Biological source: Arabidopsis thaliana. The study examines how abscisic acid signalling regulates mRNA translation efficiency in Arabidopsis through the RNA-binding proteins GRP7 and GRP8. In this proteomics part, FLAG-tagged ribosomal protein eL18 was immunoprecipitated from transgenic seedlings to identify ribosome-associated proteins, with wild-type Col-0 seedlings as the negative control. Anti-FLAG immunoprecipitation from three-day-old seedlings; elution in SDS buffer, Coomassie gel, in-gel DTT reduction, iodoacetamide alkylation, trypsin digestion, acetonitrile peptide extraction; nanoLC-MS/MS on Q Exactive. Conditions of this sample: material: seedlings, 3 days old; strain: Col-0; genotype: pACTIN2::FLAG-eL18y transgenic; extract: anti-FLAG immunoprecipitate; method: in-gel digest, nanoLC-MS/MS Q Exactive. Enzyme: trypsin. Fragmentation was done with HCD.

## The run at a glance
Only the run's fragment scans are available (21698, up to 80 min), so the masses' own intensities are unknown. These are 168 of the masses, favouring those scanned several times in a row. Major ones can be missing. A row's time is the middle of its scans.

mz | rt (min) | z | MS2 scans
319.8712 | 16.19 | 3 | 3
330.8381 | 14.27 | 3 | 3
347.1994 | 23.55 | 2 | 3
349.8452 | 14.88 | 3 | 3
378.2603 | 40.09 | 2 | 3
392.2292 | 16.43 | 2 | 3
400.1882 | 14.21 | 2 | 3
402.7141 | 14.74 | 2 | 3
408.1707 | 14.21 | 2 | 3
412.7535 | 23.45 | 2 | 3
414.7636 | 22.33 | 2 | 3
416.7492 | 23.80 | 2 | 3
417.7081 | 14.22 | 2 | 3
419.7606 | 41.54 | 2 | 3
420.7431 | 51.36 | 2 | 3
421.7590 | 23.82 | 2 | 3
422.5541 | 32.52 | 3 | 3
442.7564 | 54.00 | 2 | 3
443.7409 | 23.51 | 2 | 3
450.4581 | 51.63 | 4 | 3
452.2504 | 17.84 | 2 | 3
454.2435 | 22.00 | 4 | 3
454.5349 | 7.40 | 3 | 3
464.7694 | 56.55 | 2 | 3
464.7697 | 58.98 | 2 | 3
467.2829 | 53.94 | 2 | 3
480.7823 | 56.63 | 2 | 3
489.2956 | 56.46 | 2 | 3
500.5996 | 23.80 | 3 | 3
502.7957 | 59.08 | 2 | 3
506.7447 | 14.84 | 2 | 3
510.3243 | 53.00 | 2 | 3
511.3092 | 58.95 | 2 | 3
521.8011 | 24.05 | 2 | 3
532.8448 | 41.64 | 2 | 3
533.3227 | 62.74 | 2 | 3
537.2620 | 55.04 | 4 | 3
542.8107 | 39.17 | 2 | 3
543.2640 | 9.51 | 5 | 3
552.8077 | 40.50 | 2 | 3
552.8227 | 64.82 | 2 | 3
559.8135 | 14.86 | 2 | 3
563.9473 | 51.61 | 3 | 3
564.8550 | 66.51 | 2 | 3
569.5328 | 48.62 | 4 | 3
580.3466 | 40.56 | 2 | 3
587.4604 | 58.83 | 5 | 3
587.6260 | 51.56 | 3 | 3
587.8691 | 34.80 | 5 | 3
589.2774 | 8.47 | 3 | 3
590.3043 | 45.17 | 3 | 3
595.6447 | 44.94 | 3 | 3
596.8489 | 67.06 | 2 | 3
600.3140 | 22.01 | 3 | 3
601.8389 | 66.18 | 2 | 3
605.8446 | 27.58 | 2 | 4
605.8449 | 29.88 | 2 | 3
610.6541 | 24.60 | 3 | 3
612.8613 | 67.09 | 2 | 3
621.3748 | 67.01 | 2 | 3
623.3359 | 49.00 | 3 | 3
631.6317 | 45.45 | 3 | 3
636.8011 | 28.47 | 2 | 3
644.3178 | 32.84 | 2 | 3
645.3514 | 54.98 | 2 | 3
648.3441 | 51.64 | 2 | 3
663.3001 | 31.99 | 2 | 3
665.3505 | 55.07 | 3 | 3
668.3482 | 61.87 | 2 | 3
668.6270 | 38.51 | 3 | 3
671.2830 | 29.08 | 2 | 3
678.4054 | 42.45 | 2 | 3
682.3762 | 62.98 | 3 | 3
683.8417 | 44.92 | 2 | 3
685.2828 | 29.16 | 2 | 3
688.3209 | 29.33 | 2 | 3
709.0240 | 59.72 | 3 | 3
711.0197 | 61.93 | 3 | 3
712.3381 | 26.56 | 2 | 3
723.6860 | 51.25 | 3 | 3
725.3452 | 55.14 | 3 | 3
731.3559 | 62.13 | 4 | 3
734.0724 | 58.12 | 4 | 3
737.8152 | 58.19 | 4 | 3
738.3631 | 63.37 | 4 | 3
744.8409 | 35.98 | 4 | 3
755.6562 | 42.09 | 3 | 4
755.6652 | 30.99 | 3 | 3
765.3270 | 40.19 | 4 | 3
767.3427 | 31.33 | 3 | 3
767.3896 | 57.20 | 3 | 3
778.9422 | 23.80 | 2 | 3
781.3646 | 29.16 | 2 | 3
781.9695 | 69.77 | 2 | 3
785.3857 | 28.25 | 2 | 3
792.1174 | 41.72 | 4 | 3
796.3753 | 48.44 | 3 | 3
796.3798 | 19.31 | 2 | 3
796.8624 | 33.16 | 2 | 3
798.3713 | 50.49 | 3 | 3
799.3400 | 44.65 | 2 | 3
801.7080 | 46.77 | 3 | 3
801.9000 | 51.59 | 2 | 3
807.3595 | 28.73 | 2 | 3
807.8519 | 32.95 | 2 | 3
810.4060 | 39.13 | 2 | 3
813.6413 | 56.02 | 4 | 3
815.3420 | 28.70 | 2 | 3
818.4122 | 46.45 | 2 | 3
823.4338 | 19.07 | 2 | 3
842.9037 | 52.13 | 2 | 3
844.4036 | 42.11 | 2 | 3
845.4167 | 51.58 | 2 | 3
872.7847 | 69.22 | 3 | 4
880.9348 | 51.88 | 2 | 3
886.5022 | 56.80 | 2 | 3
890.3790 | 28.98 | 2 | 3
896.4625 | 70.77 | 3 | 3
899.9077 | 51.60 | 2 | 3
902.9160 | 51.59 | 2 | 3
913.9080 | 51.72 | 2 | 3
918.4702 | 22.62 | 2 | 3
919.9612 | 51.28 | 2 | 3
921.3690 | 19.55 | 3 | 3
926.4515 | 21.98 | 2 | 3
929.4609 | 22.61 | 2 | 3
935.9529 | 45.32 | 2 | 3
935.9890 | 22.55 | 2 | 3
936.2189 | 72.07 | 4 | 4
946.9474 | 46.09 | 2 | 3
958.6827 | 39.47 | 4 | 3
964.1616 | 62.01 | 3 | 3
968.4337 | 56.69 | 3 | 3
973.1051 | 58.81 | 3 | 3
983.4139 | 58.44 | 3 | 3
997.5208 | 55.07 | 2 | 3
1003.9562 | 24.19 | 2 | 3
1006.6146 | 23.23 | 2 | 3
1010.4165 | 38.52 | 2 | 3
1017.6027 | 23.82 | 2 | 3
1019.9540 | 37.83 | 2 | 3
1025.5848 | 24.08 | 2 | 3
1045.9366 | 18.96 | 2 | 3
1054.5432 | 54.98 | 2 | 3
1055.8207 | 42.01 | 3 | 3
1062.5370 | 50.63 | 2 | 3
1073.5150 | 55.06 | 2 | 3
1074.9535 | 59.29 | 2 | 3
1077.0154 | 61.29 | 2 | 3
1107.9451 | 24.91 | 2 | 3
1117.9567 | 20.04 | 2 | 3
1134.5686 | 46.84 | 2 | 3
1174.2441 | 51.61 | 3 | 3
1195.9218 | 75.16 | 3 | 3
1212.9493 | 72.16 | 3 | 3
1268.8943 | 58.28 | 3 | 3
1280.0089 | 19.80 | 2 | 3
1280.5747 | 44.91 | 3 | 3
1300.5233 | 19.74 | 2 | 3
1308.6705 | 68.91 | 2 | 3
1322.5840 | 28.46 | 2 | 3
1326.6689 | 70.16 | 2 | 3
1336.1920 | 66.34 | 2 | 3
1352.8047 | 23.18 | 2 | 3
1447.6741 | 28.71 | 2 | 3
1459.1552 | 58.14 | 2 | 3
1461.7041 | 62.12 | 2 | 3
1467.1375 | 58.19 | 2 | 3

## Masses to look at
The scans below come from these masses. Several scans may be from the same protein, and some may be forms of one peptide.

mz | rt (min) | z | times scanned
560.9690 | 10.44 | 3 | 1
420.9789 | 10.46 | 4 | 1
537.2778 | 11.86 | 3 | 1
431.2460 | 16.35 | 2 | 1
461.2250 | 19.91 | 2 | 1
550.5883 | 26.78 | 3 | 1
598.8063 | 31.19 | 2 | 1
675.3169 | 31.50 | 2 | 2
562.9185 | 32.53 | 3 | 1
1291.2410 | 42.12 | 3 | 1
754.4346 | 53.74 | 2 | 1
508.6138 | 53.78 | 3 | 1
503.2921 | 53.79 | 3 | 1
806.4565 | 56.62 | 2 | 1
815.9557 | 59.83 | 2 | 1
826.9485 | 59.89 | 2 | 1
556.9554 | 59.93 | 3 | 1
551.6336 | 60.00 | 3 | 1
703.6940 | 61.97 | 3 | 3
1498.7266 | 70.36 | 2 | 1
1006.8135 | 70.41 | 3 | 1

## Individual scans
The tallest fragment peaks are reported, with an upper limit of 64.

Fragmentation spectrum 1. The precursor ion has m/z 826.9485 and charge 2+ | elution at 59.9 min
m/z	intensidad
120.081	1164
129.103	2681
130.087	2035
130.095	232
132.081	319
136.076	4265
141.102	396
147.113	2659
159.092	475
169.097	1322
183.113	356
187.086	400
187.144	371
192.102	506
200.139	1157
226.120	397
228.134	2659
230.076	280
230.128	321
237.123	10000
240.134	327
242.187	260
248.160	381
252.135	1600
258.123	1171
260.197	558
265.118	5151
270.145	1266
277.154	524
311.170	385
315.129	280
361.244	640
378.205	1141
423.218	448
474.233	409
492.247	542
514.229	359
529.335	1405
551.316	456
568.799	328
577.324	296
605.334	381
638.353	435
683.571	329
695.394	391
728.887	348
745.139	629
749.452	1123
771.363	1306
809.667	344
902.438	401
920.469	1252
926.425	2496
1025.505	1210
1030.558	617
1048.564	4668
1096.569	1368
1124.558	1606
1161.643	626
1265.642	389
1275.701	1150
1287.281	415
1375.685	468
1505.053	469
Peptide matches:
#1 TYLNLPSDVVPATLK, carrying a sodium ion in place of a proton (+21.982 Da) at an undetermined site (fairly high)
Marked peaks: 237.123 [a2] | 265.118 [b2] | 1048.564 [y10] | 136.076 [imm(Y)] | 129.103 [y1-H2O] | 147.113 [y1] | 228.134 [int(LN)] | 926.425 [b8] | 130.087 [y1-NH3] | 1124.558 [b10] | 252.135 [int(PAT-H2O)] | 529.335 [y5] | 1096.569 [a10] | 169.097 [int(PA)] | 270.145 [int(PAT)] | 1025.505 [b9] | 200.139 [int(LN-CO)] | 1275.701 [y12] | 378.205 [b3] | 361.244 [y3] | 1161.643 [y11] | 1030.558 [y10-H2O] | 260.197 [y2] | 492.247 [b4] | 277.154 [int(YL)] | 1375.685 [b13-H2O] | 638.353 [y12++] | 474.233 [b4-H2O] | 141.102 [int(PA-CO)] | 605.334 [b5] | 242.187 [y2-H2O]

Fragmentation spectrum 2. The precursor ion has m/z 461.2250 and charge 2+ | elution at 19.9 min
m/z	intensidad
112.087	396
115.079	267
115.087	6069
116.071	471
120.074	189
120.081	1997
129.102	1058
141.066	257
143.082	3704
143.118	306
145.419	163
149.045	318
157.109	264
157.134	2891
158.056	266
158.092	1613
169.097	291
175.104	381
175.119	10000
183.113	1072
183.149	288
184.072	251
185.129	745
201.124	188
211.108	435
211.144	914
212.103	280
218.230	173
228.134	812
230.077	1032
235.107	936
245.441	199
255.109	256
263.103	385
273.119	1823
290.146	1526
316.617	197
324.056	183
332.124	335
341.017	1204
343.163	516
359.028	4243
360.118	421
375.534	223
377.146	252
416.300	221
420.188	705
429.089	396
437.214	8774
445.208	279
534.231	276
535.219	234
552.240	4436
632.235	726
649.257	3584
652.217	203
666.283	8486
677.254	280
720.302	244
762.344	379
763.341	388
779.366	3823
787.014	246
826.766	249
Peptide matches:
#1 AALNDFDR (high)
Marked peaks: 175.119 [y1] | 437.214 [y3] | 666.283 [y5] | 115.087 [a2] | 552.240 [y4] | 779.366 [y6] | 143.082 [b2] | 649.257 [y5-NH3] | 157.134 [int(AL-CO)] | 120.081 [imm(F)] | 273.119 [y2-NH3] | 158.092 [y1-NH3] | 290.146 [y2] | 230.077 [int(ND)] | 235.107 [int(DF-CO)] | 228.134 [int(LN)] | 185.129 [int(AL)] | 420.188 [y3-NH3] | 343.163 [int(LND)] | 112.087 [imm(R-NH3)] | 263.103 [int(DF)] | 762.344 [y6-NH3] | 534.231 [y4-H2O] | 157.109 [y1-H2O] | 377.146 [int(NDF)] | 535.219 [y4-NH3]

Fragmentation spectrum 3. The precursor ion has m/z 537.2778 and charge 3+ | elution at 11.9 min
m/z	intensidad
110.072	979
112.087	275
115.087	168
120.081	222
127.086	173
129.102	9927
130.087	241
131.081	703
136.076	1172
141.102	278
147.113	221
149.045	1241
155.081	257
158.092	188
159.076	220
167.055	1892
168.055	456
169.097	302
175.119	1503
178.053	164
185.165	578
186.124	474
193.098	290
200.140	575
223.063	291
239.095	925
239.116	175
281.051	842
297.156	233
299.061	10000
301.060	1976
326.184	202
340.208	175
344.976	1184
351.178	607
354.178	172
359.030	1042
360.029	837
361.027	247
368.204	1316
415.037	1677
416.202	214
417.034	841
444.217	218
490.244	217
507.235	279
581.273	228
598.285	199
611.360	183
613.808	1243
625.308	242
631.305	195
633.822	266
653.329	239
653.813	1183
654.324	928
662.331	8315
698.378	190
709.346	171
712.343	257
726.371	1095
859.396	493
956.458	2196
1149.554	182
Peptide matches:
#1 SAKPGGRPFGGPPGD[+57.0215]R (low)
Marked peaks: 662.331 [y13++] | 956.458 [y9] | 175.119 [y1] | 368.204 [int(PGGR)] | 613.808 [y12++] | 653.813 [y13-NH3++] | 726.371 [y14++] | 131.081 [a2] | 859.396 [y8] | 112.087 [imm(R-NH3)] | 712.343 [y7] | 653.329 [y13-H2O++] | 581.273 [y5-NH3] | 120.081 [imm(F)] | 159.076 [b2] | 598.285 [y5] | 158.092 [y1-NH3] | 709.346 [b15-H2O++]

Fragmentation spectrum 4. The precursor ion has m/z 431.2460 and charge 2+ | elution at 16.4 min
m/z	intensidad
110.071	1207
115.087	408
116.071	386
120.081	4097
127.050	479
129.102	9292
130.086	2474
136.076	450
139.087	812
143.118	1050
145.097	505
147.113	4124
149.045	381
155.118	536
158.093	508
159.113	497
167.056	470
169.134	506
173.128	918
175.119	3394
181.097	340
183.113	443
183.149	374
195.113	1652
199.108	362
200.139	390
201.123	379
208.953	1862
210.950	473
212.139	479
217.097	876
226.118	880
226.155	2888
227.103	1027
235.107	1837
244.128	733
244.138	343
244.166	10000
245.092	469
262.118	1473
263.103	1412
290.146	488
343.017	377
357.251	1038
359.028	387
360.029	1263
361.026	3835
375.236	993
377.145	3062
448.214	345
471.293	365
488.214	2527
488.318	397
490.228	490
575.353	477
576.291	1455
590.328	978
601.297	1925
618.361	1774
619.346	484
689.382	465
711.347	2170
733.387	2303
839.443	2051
Peptide matches:
#1 KDFNLPK (high)
Marked peaks: 244.166 [y2] | 129.102 [y1-H2O] | 147.113 [y1] | 120.081 [imm(F)] | 377.145 [int(DFN)] | 226.155 [y2-H2O] | 488.214 [b4-NH3] | 130.086 [y1-NH3] | 733.387 [y6] | 601.297 [b5-NH3] | 618.361 [y5] | 357.251 [y3] | 227.103 [b2-NH3] | 226.118 [b2-H2O] | 244.128 [b2] | 490.228 [int(DFNL)] | 471.293 [y4]

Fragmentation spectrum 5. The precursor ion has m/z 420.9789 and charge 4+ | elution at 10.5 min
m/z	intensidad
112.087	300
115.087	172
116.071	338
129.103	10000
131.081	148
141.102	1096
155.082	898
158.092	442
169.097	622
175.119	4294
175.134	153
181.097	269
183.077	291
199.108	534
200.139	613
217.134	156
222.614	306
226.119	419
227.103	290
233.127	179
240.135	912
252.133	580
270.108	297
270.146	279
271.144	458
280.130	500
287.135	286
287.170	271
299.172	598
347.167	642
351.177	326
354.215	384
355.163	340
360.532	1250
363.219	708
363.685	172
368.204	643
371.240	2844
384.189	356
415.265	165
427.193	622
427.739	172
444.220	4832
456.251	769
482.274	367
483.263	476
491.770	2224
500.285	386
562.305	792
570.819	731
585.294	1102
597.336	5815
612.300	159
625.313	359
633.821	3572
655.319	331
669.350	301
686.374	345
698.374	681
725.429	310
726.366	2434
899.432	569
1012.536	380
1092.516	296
Peptide matches:
#1 KSAKPGGRPFGGPPGDR (high)
Marked peaks: 444.220 [y4] | 175.119 [y1] | 633.821 [y13++] | 585.294 [y12++] | 562.305 [b12-NH3++] | 570.819 [b12++] | 368.204 [int(PGGR)] | 347.167 [y3] | 427.193 [y4-NH3] | 252.133 [int(GPP)] | 899.432 [y9] | 199.108 [b2-NH3] | 271.144 [y5++] | 158.092 [y1-NH3] | 354.215 [int(AKPG)] | 625.313 [y13-NH3++] | 655.319 [y7] | 222.614 [y4++] | 112.087 [imm(R-NH3)] | 270.108 [int(PGD)] | 270.146 [b3-NH3] | 287.170 [b3] | 415.265 [b4]

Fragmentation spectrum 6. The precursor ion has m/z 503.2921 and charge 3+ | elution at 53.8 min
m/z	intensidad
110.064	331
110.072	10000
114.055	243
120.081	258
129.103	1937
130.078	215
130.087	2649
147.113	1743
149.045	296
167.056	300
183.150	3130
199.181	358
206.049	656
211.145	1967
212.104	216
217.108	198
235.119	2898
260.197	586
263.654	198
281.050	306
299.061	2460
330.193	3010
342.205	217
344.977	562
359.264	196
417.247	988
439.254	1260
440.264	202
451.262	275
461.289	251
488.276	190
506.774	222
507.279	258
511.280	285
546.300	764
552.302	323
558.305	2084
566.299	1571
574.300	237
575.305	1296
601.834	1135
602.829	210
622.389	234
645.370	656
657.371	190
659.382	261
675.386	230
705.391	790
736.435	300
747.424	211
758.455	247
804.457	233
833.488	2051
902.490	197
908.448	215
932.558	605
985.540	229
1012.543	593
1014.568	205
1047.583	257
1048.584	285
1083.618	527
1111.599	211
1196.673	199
Peptide matches: no reliable match

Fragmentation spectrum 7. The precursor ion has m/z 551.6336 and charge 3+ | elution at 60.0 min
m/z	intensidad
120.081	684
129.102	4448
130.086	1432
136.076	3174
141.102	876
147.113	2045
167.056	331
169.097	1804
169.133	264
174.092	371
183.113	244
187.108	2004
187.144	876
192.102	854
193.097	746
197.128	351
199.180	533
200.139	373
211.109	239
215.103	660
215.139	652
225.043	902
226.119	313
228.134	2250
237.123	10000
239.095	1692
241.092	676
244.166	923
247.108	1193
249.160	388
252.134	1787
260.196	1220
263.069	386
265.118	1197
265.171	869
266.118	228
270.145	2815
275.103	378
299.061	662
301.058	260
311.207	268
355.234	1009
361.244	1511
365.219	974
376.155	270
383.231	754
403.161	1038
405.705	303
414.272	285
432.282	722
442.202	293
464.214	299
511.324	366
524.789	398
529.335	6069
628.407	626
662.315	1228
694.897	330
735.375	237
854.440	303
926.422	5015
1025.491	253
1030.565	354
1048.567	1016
The same neutral mass as scan 1, in a different charge state and at about the same time. The peaks in common include scan 1's b2, b8, b9, y1, y2, y3, y5 and y10.
Peptide matches:
#1 TYLNLPSDVVPATLK with a sodium ion in place of a proton (+21.982 Da); the site is not settled (fairly high)
Marked peaks: 237.123 [a2] | 529.335 [y5] | 926.422 [b8] | 129.102 [y1-H2O] | 136.076 [imm(Y)] | 270.145 [int(PAT)] | 228.134 [int(LN)] | 147.113 [y1] | 169.097 [int(PA)] | 252.134 [int(PAT-H2O)] | 361.244 [y3] | 130.086 [y1-NH3] | 260.196 [y2] | 265.118 [b2] | 247.108 [b2-H2O] | 1048.567 [y10] | 355.234 [y7-H2O++] | 141.102 [int(PA-CO)] | 187.144 [int(TL-CO)] | 265.171 [y5++] | 383.231 [int(PATL)] | 432.282 [y4] | 215.139 [int(TL)] | 628.407 [y6] | 524.789 [y10++] | 200.139 [int(LN-CO)] | 511.324 [y5-H2O] | 1030.565 [y10-H2O] | 197.128 [int(VP)] | 694.897 [y13++] | 414.272 [y4-H2O] | 169.133 [int(VP-CO)] | 1025.491 [b9]

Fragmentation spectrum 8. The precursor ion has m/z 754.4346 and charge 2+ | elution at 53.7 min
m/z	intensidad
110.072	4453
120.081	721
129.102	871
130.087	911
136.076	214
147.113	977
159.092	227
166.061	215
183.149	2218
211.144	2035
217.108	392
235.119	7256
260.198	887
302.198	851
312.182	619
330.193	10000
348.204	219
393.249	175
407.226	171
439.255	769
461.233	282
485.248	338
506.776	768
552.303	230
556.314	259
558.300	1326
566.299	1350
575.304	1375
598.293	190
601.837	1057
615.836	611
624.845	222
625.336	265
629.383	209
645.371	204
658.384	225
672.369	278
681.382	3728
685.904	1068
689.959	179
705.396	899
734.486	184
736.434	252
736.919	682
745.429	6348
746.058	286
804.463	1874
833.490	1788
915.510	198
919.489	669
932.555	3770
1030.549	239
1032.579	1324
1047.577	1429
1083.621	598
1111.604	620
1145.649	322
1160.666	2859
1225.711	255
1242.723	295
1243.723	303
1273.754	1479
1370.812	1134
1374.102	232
Peptide matches: unknown

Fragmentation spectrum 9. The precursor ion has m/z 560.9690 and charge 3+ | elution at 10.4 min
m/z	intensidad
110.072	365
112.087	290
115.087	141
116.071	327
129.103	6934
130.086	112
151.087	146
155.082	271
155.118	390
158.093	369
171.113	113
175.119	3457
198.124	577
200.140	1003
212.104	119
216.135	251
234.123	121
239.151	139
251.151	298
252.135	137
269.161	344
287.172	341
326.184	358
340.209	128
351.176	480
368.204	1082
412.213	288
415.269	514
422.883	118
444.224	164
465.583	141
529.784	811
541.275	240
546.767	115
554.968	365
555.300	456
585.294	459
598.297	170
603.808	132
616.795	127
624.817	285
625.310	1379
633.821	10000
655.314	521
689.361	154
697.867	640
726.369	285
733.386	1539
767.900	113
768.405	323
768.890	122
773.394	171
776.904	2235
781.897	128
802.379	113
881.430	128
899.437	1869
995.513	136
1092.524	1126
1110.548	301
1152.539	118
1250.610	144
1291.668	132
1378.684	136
The same neutral mass as scan 5, in a different charge state and at about the same time. Recurring here: that scan's b3, b4, y1, y4, y7, y9, y12++ and y13++.
Peptide matches:
#1 KSAKPGGRPFGGPPGDR (high)
Marked peaks: 633.821 [y13++] | 175.119 [y1] | 776.904 [y16++] | 899.437 [y9] | 733.386 [y15++] | 625.310 [y13-NH3++] | 368.204 [int(PGGR)] | 200.140 [int(AK)] | 697.867 [y14++] | 198.124 [b2-H2O] | 655.314 [y7] | 415.269 [b4] | 585.294 [y12++] | 555.300 [precursor-NH3+++] | 158.093 [y1-NH3] | 554.968 [precursor-H2O+++] | 269.161 [b3-H2O] | 287.172 [b3] | 112.087 [imm(R-NH3)] | 624.817 [y13-H2O++] | 155.082 [int(PG)] | 216.135 [b2] | 541.275 [y5] | 598.297 [y6] | 444.224 [y4] | 689.361 [y14-NH3++] | 465.583 [y14+++] | 252.135 [int(GPP)] | 881.430 [y9-H2O] | 212.104 [int(PGG)] | 767.900 [y16-H2O++] | 802.379 [y8]

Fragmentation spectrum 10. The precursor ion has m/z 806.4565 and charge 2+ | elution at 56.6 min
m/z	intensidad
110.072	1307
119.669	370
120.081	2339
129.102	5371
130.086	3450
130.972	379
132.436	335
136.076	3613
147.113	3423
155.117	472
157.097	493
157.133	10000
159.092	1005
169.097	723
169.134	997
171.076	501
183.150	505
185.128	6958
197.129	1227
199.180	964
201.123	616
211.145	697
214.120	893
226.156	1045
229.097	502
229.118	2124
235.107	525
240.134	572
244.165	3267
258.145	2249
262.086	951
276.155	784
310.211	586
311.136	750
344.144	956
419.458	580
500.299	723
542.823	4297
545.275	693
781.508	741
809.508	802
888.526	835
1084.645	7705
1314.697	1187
Peptide matches:
#1 ALLDDPVFRPLVEK (fairly high)
Marked peaks: 157.133 [a2] | 1084.645 [y9] | 185.128 [b2] | 129.102 [y1-H2O] | 542.823 [y9++] | 130.086 [y1-NH3] | 147.113 [y1] | 120.081 [imm(F)] | 258.145 [y2-H2O] | 229.118 [int(LD)] | 197.129 [int(PV)] | 1314.697 [y11] | 169.134 [int(PV-CO)] | 344.144 [int(LDD)] | 888.526 [y7] | 276.155 [y2] | 500.299 [int(PVFR)] | 211.145 [int(PL)] | 201.123 [int(LD-CO)] | 310.211 [int(PLV)] | 183.150 [int(PL-CO)]

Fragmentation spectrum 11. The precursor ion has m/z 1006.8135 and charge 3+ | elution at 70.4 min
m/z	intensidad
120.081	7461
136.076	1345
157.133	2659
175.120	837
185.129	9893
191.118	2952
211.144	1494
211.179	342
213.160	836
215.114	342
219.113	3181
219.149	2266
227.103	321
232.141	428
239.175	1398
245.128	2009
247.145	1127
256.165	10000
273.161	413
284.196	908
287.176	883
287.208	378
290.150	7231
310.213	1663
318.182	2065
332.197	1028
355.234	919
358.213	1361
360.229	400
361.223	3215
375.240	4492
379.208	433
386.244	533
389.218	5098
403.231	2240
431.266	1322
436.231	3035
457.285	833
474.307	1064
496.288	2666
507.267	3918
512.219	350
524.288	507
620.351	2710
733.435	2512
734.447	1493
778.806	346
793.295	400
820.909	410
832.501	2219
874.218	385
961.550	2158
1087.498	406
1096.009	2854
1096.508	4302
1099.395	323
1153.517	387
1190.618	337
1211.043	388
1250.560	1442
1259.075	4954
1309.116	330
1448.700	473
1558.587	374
Peptide matches:
#1 IAAFVPNDGC[+57.0215]LNYIEENDEVLIAGFGR + a sodium ion in place of a proton (+21.982 Da) (site open) (fairly high)
Marked peaks: 256.165 [b3] | 185.129 [b2] | 120.081 [imm(F)] | 290.150 [int(AAF)] | 389.218 [int(AAFV)] | 1259.075 [y22++] | 375.240 [a4] | 1096.508 [y19++ iso1] | 507.267 [y5] | 219.113 [int(AF)] | 436.231 [y4] | 191.118 [int(AF-CO)] | 1096.009 [y19++] | 620.351 [y6] | 157.133 [a2] | 733.435 [y7] | 219.149 [int(FV-CO)] | 403.231 [b4] | 832.501 [y8] | 961.550 [y9] | 318.182 [int(AFV)] | 1250.560 [y22-NH3++] | 136.076 [imm(Y)] | 247.145 [int(FV)] | 355.234 [int(LIAG)] | 175.120 [y1] | 213.160 [int(VL)] | 379.208 [y3] | 232.141 [y2] | 1087.498 [y19-NH3++] | 1153.517 [y20++] | 215.114 [y2-NH3] | 1190.618 [y11]

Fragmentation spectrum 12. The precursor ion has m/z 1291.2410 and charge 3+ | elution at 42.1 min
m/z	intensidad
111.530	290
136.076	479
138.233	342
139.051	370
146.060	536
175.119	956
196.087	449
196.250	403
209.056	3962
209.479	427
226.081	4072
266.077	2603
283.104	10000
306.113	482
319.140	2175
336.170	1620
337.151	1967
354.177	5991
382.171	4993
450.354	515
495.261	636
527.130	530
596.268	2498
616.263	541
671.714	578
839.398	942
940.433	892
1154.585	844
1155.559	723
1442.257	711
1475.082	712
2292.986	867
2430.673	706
Peptide matches: unidentified

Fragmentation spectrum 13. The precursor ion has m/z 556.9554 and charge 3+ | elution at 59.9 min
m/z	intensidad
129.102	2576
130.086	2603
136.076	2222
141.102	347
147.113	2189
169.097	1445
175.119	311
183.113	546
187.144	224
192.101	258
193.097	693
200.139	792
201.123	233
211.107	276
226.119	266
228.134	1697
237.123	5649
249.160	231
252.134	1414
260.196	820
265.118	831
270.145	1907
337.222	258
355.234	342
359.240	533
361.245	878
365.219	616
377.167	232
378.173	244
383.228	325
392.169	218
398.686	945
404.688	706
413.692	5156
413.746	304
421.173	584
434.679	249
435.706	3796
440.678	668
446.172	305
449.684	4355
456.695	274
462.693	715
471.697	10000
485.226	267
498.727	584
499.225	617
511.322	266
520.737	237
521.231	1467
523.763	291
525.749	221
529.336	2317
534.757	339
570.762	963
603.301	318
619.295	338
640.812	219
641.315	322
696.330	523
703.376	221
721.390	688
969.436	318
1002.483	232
Peptide matches:
#1 TYLNLPSDVVPATLK with a calcium ion in place of two protons (+37.947 Da) (unlocalised) (low)
Marked peaks: 237.123 [a2] | 130.086 [y1-NH3] | 129.102 [y1-H2O] | 529.336 [y5] | 136.076 [imm(Y)] | 147.113 [y1] | 270.145 [int(PAT)] | 252.134 [int(PAT-H2O)] | 361.245 [y3] | 265.118 [b2] | 260.196 [y2] | 355.234 [y7-H2O++] | 383.228 [int(PATL)] | 523.763 [y10-H2O++] | 511.322 [y5-H2O]

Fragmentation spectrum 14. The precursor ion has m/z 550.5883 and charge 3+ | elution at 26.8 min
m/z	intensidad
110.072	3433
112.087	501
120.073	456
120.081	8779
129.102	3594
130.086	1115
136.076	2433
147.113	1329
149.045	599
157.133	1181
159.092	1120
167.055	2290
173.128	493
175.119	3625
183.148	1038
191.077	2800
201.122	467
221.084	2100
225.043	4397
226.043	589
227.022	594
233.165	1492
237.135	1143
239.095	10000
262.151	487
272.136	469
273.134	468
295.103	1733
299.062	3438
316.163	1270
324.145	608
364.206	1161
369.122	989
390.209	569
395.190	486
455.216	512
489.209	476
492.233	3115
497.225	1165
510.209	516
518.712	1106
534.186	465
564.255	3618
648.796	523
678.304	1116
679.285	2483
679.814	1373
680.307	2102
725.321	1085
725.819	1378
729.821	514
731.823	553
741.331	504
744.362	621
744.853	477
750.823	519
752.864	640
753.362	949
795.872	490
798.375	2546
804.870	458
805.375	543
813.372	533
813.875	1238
Peptide matches:
#1 LAWHSAGTFDC[+71.0371]QSR (low)
Marked peaks: 120.081 [imm(F)] | 175.119 [y1] | 564.255 [y4] | 110.072 [imm(H)] | 679.285 [y5] | 157.133 [a2] | 159.092 [imm(W)] | 390.209 [y3] | 112.087 [imm(R-NH3)] | 262.151 [y2]

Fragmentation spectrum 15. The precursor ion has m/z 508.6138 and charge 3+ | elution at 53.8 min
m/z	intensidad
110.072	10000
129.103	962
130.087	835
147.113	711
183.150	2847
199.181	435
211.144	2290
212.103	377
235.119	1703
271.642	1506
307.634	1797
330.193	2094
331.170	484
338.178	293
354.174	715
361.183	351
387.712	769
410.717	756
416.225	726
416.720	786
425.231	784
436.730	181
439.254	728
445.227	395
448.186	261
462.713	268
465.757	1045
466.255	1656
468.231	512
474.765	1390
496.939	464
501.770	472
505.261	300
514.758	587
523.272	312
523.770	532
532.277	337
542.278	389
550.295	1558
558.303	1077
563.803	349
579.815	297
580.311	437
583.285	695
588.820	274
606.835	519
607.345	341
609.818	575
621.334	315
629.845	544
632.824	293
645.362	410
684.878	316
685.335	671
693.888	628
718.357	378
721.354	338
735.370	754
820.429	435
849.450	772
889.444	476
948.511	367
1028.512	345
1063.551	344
Peptide matches: no reliable match

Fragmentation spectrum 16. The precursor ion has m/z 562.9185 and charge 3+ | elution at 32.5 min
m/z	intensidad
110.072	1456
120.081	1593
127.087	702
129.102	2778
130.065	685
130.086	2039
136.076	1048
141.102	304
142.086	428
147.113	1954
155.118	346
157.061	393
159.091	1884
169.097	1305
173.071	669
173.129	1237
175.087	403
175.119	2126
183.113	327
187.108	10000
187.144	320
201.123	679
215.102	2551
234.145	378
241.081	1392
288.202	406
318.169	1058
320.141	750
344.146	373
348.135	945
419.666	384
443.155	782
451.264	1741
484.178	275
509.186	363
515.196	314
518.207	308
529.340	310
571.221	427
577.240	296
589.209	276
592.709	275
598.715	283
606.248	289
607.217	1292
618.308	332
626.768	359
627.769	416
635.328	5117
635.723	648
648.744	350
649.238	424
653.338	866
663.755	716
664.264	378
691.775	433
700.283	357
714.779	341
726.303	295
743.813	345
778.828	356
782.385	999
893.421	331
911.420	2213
Peptide matches: unknown

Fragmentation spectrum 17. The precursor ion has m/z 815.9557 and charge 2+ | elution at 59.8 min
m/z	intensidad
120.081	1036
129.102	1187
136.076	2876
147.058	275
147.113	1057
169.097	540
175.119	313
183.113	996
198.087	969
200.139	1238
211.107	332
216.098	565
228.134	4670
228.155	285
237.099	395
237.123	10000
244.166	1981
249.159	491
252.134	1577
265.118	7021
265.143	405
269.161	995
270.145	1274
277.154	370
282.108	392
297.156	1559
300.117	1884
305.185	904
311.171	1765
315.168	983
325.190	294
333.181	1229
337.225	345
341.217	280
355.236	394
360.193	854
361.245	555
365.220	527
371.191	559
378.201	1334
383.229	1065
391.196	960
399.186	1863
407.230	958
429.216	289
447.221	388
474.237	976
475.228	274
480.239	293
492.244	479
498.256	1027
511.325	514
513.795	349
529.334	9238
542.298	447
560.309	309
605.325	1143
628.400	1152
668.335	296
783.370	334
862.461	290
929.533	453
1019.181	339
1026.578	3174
Against scan 7, the neutral mass is about 21.98 Da lighter. The peaks in common include that scan's b2, y1, y3, y5 and y6. Moved by the same mass, divided by the ion's charge: scan 7's y10 to 1026.578, y10++ to 513.795.
Peptide matches:
#1 TYLNLPSDVVPATLK (high)
Marked peaks: 237.123 [a2] | 529.334 [y5] | 265.118 [b2] | 228.134 [int(LN)] | 1026.578 [y10] | 136.076 [imm(Y)] | 300.117 [int(PSD)] | 399.186 [int(PSDV)] | 252.134 [int(PAT-H2O)] | 378.201 [b3] | 270.145 [int(PAT)] | 200.139 [int(LN-CO)] | 129.102 [y1-H2O] | 628.400 [y6] | 605.325 [b5] | 383.229 [int(PATL)] | 147.113 [y1] | 498.256 [int(PSDVV)] | 474.237 [b4-H2O] | 391.196 [int(YLN)] | 360.193 [b3-H2O] | 361.245 [y3] | 169.097 [int(PA)] | 511.325 [y5-H2O] | 249.159 [int(YL-CO)] | 492.244 [b4] | 929.533 [y9] | 355.236 [y7-H2O++] | 282.108 [int(PSD-H2O)] | 277.154 [int(YL)] | 513.795 [y10++] | 341.217 [int(LNL)]

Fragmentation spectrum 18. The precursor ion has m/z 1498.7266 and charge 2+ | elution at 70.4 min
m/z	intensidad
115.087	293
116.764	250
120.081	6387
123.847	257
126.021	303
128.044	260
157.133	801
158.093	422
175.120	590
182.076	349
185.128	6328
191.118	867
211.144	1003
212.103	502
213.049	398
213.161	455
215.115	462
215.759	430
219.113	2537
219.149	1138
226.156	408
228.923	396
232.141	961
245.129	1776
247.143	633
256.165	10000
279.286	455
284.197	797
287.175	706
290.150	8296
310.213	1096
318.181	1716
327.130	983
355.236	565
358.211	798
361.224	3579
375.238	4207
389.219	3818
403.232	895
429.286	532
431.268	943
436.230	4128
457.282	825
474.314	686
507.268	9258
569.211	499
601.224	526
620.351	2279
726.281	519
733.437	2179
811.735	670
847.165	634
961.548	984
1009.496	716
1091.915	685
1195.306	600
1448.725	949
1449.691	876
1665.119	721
Relative to scan 11, this peptide measures about 21.98 Da lighter. Recurring here: that scan's b4, y1, y2, y4, y5, y6, y7 and y9.
Peptide matches:
#1 IAAFVPNDGC[+57.0215]LNYIEENDEVLIAGFGR (fairly high)
Marked peaks: 256.165 [b3] | 507.268 [y5] | 290.150 [int(AAF)] | 120.081 [imm(F)] | 185.128 [b2] | 375.238 [a4] | 436.230 [y4] | 389.219 [int(AAFV)] | 219.113 [int(AF)] | 620.351 [y6] | 733.437 [y7] | 318.181 [int(AFV)] | 219.149 [int(FV-CO)] | 961.548 [y9] | 327.130 [int(PND)] | 232.141 [y2] | 403.232 [b4] | 191.118 [int(AF-CO)] | 157.133 [a2] | 247.143 [int(FV)] | 175.120 [y1] | 355.236 [int(LIAG)] | 212.103 [int(PN)] | 215.115 [y2-NH3] | 213.161 [int(VL)] | 158.093 [y1-NH3]

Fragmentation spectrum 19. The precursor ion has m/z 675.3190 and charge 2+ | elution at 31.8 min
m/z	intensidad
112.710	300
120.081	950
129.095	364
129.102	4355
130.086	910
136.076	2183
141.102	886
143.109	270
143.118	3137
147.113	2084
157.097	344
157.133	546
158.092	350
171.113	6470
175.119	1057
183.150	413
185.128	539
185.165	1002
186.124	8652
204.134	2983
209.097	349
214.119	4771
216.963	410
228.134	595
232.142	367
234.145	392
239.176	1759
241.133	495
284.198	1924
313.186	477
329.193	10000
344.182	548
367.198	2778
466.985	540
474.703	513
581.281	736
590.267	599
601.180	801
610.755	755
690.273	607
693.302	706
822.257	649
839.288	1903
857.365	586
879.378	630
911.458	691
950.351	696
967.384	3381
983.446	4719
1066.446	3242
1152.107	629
Peptide matches:
#1 VALVNYGEDYGK, carrying a sodium ion in place of a proton (+21.982 Da) at an undetermined site (fairly high)
Marked peaks: 186.124 [y2-H2O] | 171.113 [b2] | 214.119 [int(VN)] | 983.446 [b9] | 129.102 [y1-H2O] | 967.384 [y8] | 1066.446 [y9] | 143.118 [a2] | 204.134 [y2] | 367.198 [y3] | 136.076 [imm(Y)] | 147.113 [y1] | 284.198 [b3] | 130.086 [y1-NH3] | 950.351 [y8-NH3] | 690.273 [y6] | 590.267 [y10++] | 157.133 [int(AL-CO)] | 185.128 [int(AL)]

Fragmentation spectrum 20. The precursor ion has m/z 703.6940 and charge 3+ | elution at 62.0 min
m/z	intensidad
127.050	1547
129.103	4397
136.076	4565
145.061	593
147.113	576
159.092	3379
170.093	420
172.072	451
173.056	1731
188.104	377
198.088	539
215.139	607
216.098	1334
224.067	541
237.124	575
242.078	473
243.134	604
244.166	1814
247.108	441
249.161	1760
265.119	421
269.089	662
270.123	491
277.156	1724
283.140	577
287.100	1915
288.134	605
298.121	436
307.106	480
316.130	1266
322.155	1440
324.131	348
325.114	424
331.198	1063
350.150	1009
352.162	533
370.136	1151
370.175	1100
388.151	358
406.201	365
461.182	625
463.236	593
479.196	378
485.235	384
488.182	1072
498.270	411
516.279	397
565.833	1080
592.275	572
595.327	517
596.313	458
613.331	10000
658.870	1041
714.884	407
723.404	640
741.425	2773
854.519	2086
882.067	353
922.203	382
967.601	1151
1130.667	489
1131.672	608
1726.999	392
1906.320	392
Peptide matches: no peptide assigned

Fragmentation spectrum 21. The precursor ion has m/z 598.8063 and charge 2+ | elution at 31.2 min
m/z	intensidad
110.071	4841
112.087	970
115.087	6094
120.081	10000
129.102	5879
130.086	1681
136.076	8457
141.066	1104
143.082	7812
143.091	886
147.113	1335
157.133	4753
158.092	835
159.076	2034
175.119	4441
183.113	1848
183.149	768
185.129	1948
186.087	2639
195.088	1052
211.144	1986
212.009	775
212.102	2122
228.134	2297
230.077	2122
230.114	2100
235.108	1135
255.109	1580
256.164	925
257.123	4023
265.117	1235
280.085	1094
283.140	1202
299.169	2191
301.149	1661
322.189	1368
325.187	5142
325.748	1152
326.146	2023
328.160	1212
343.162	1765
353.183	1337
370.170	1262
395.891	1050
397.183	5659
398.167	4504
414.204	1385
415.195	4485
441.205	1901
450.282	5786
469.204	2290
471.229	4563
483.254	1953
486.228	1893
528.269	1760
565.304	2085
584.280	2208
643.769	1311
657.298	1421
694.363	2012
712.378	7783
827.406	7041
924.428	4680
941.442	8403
Relative to scan 2, the neutral mass is about 275.16 Da heavier. The peaks in common include scan 2's b2. Moved by the same mass: scan 2's y1 to 450.282 (y3 here), y2 to 565.304 (y4 here), y3 to 712.378 (y5 here), y4 to 827.406 (y6 here), y5 to 941.442 (y7 here).
Peptide matches:
#1 AALNDFDRFK (high)
Marked peaks: 120.081 [imm(F)] | 941.442 [y7] | 143.082 [b2] | 712.378 [y5] | 827.406 [y6] | 115.087 [a2] | 129.102 [y1-H2O] | 450.282 [y3] | 924.428 [y7-NH3] | 471.229 [y7++] | 299.169 [int(ALN)] | 565.304 [y4] | 694.363 [y5-H2O] | 343.162 [int(LND)] | 130.086 [y1-NH3] | 414.204 [y6++] | 353.183 [b4-NH3] | 147.113 [y1] | 112.087 [imm(R-NH3)] | 256.164 [b3]

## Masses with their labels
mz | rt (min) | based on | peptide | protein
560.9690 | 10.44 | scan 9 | KSAKPGGRPFGGPPGDR | RPS10A (or a close relative)
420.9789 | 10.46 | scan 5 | KSAKPGGRPFGGPPGDR | RPS10A (or a close relative)
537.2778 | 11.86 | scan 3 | SAKPGGRPFGGPPGD[+57.0215]R (uncertain) | RPS10A (or a close relative), if the peptide is right
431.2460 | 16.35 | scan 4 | KDFNLPK | RPS10A
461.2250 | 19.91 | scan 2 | AALNDFDR | RPL14A
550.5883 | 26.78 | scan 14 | LAWHSAGTFDC[+71.0371]QSR (only a guess) | APX1, if the peptide is right
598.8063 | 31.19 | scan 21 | AALNDFDRFK | RPL14A
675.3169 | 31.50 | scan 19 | VALVNYGEDYGK plus a sodium ion in place of a proton (+21.982 Da), site not determined | RPL14A
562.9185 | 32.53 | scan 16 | unassigned | -
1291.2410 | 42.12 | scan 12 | unassigned | -
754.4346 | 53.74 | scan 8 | unassigned | -
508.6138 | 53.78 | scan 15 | unassigned | -
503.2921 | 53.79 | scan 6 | unassigned | -
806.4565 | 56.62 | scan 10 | ALLDDPVFRPLVEK | APX1
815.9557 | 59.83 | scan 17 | TYLNLPSDVVPATLK | RPS10A (or a close relative)
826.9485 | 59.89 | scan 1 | TYLNLPSDVVPATLK + a sodium ion in place of a proton (+21.982 Da) (site open) | RPS10A (or a close relative)
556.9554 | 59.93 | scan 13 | TYLNLPSDVVPATLK with a calcium ion in place of two protons (+37.947 Da) (unlocalised) (only a guess) | RPS10A (or a close relative), if the peptide is right
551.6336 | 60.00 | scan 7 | TYLNLPSDVVPATLK, carrying a sodium ion in place of a proton (+21.982 Da) at an undetermined site | RPS10A (or a close relative)
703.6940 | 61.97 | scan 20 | unassigned | -
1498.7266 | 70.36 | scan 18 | IAAFVPNDGC[+57.0215]LNYIEENDEVLIAGFGR | RPS23B (or a close relative)
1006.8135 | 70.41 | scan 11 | IAAFVPNDGC[+57.0215]LNYIEENDEVLIAGFGR with a sodium ion in place of a proton (+21.982 Da); the site is not settled | RPS23B (or a close relative)

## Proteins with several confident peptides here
- Scans 1, 4, 5, 7, 9 and 17: 3 peptides of Small ribosomal subunit protein eS10z (RPS10A, Q9SW09). These scans cover residues 25-31 and 78-109 of its 177 residues. 2 of the peptides could also come from a close relative. Scans 3 and 13 may belong here too.
- Scans 2, 19 and 21: 3 peptides of Large ribosomal subunit protein eL14z (RPL14A, Q9SIM4). These scans cover residues 12-23 and 100-109 of its 134 residues.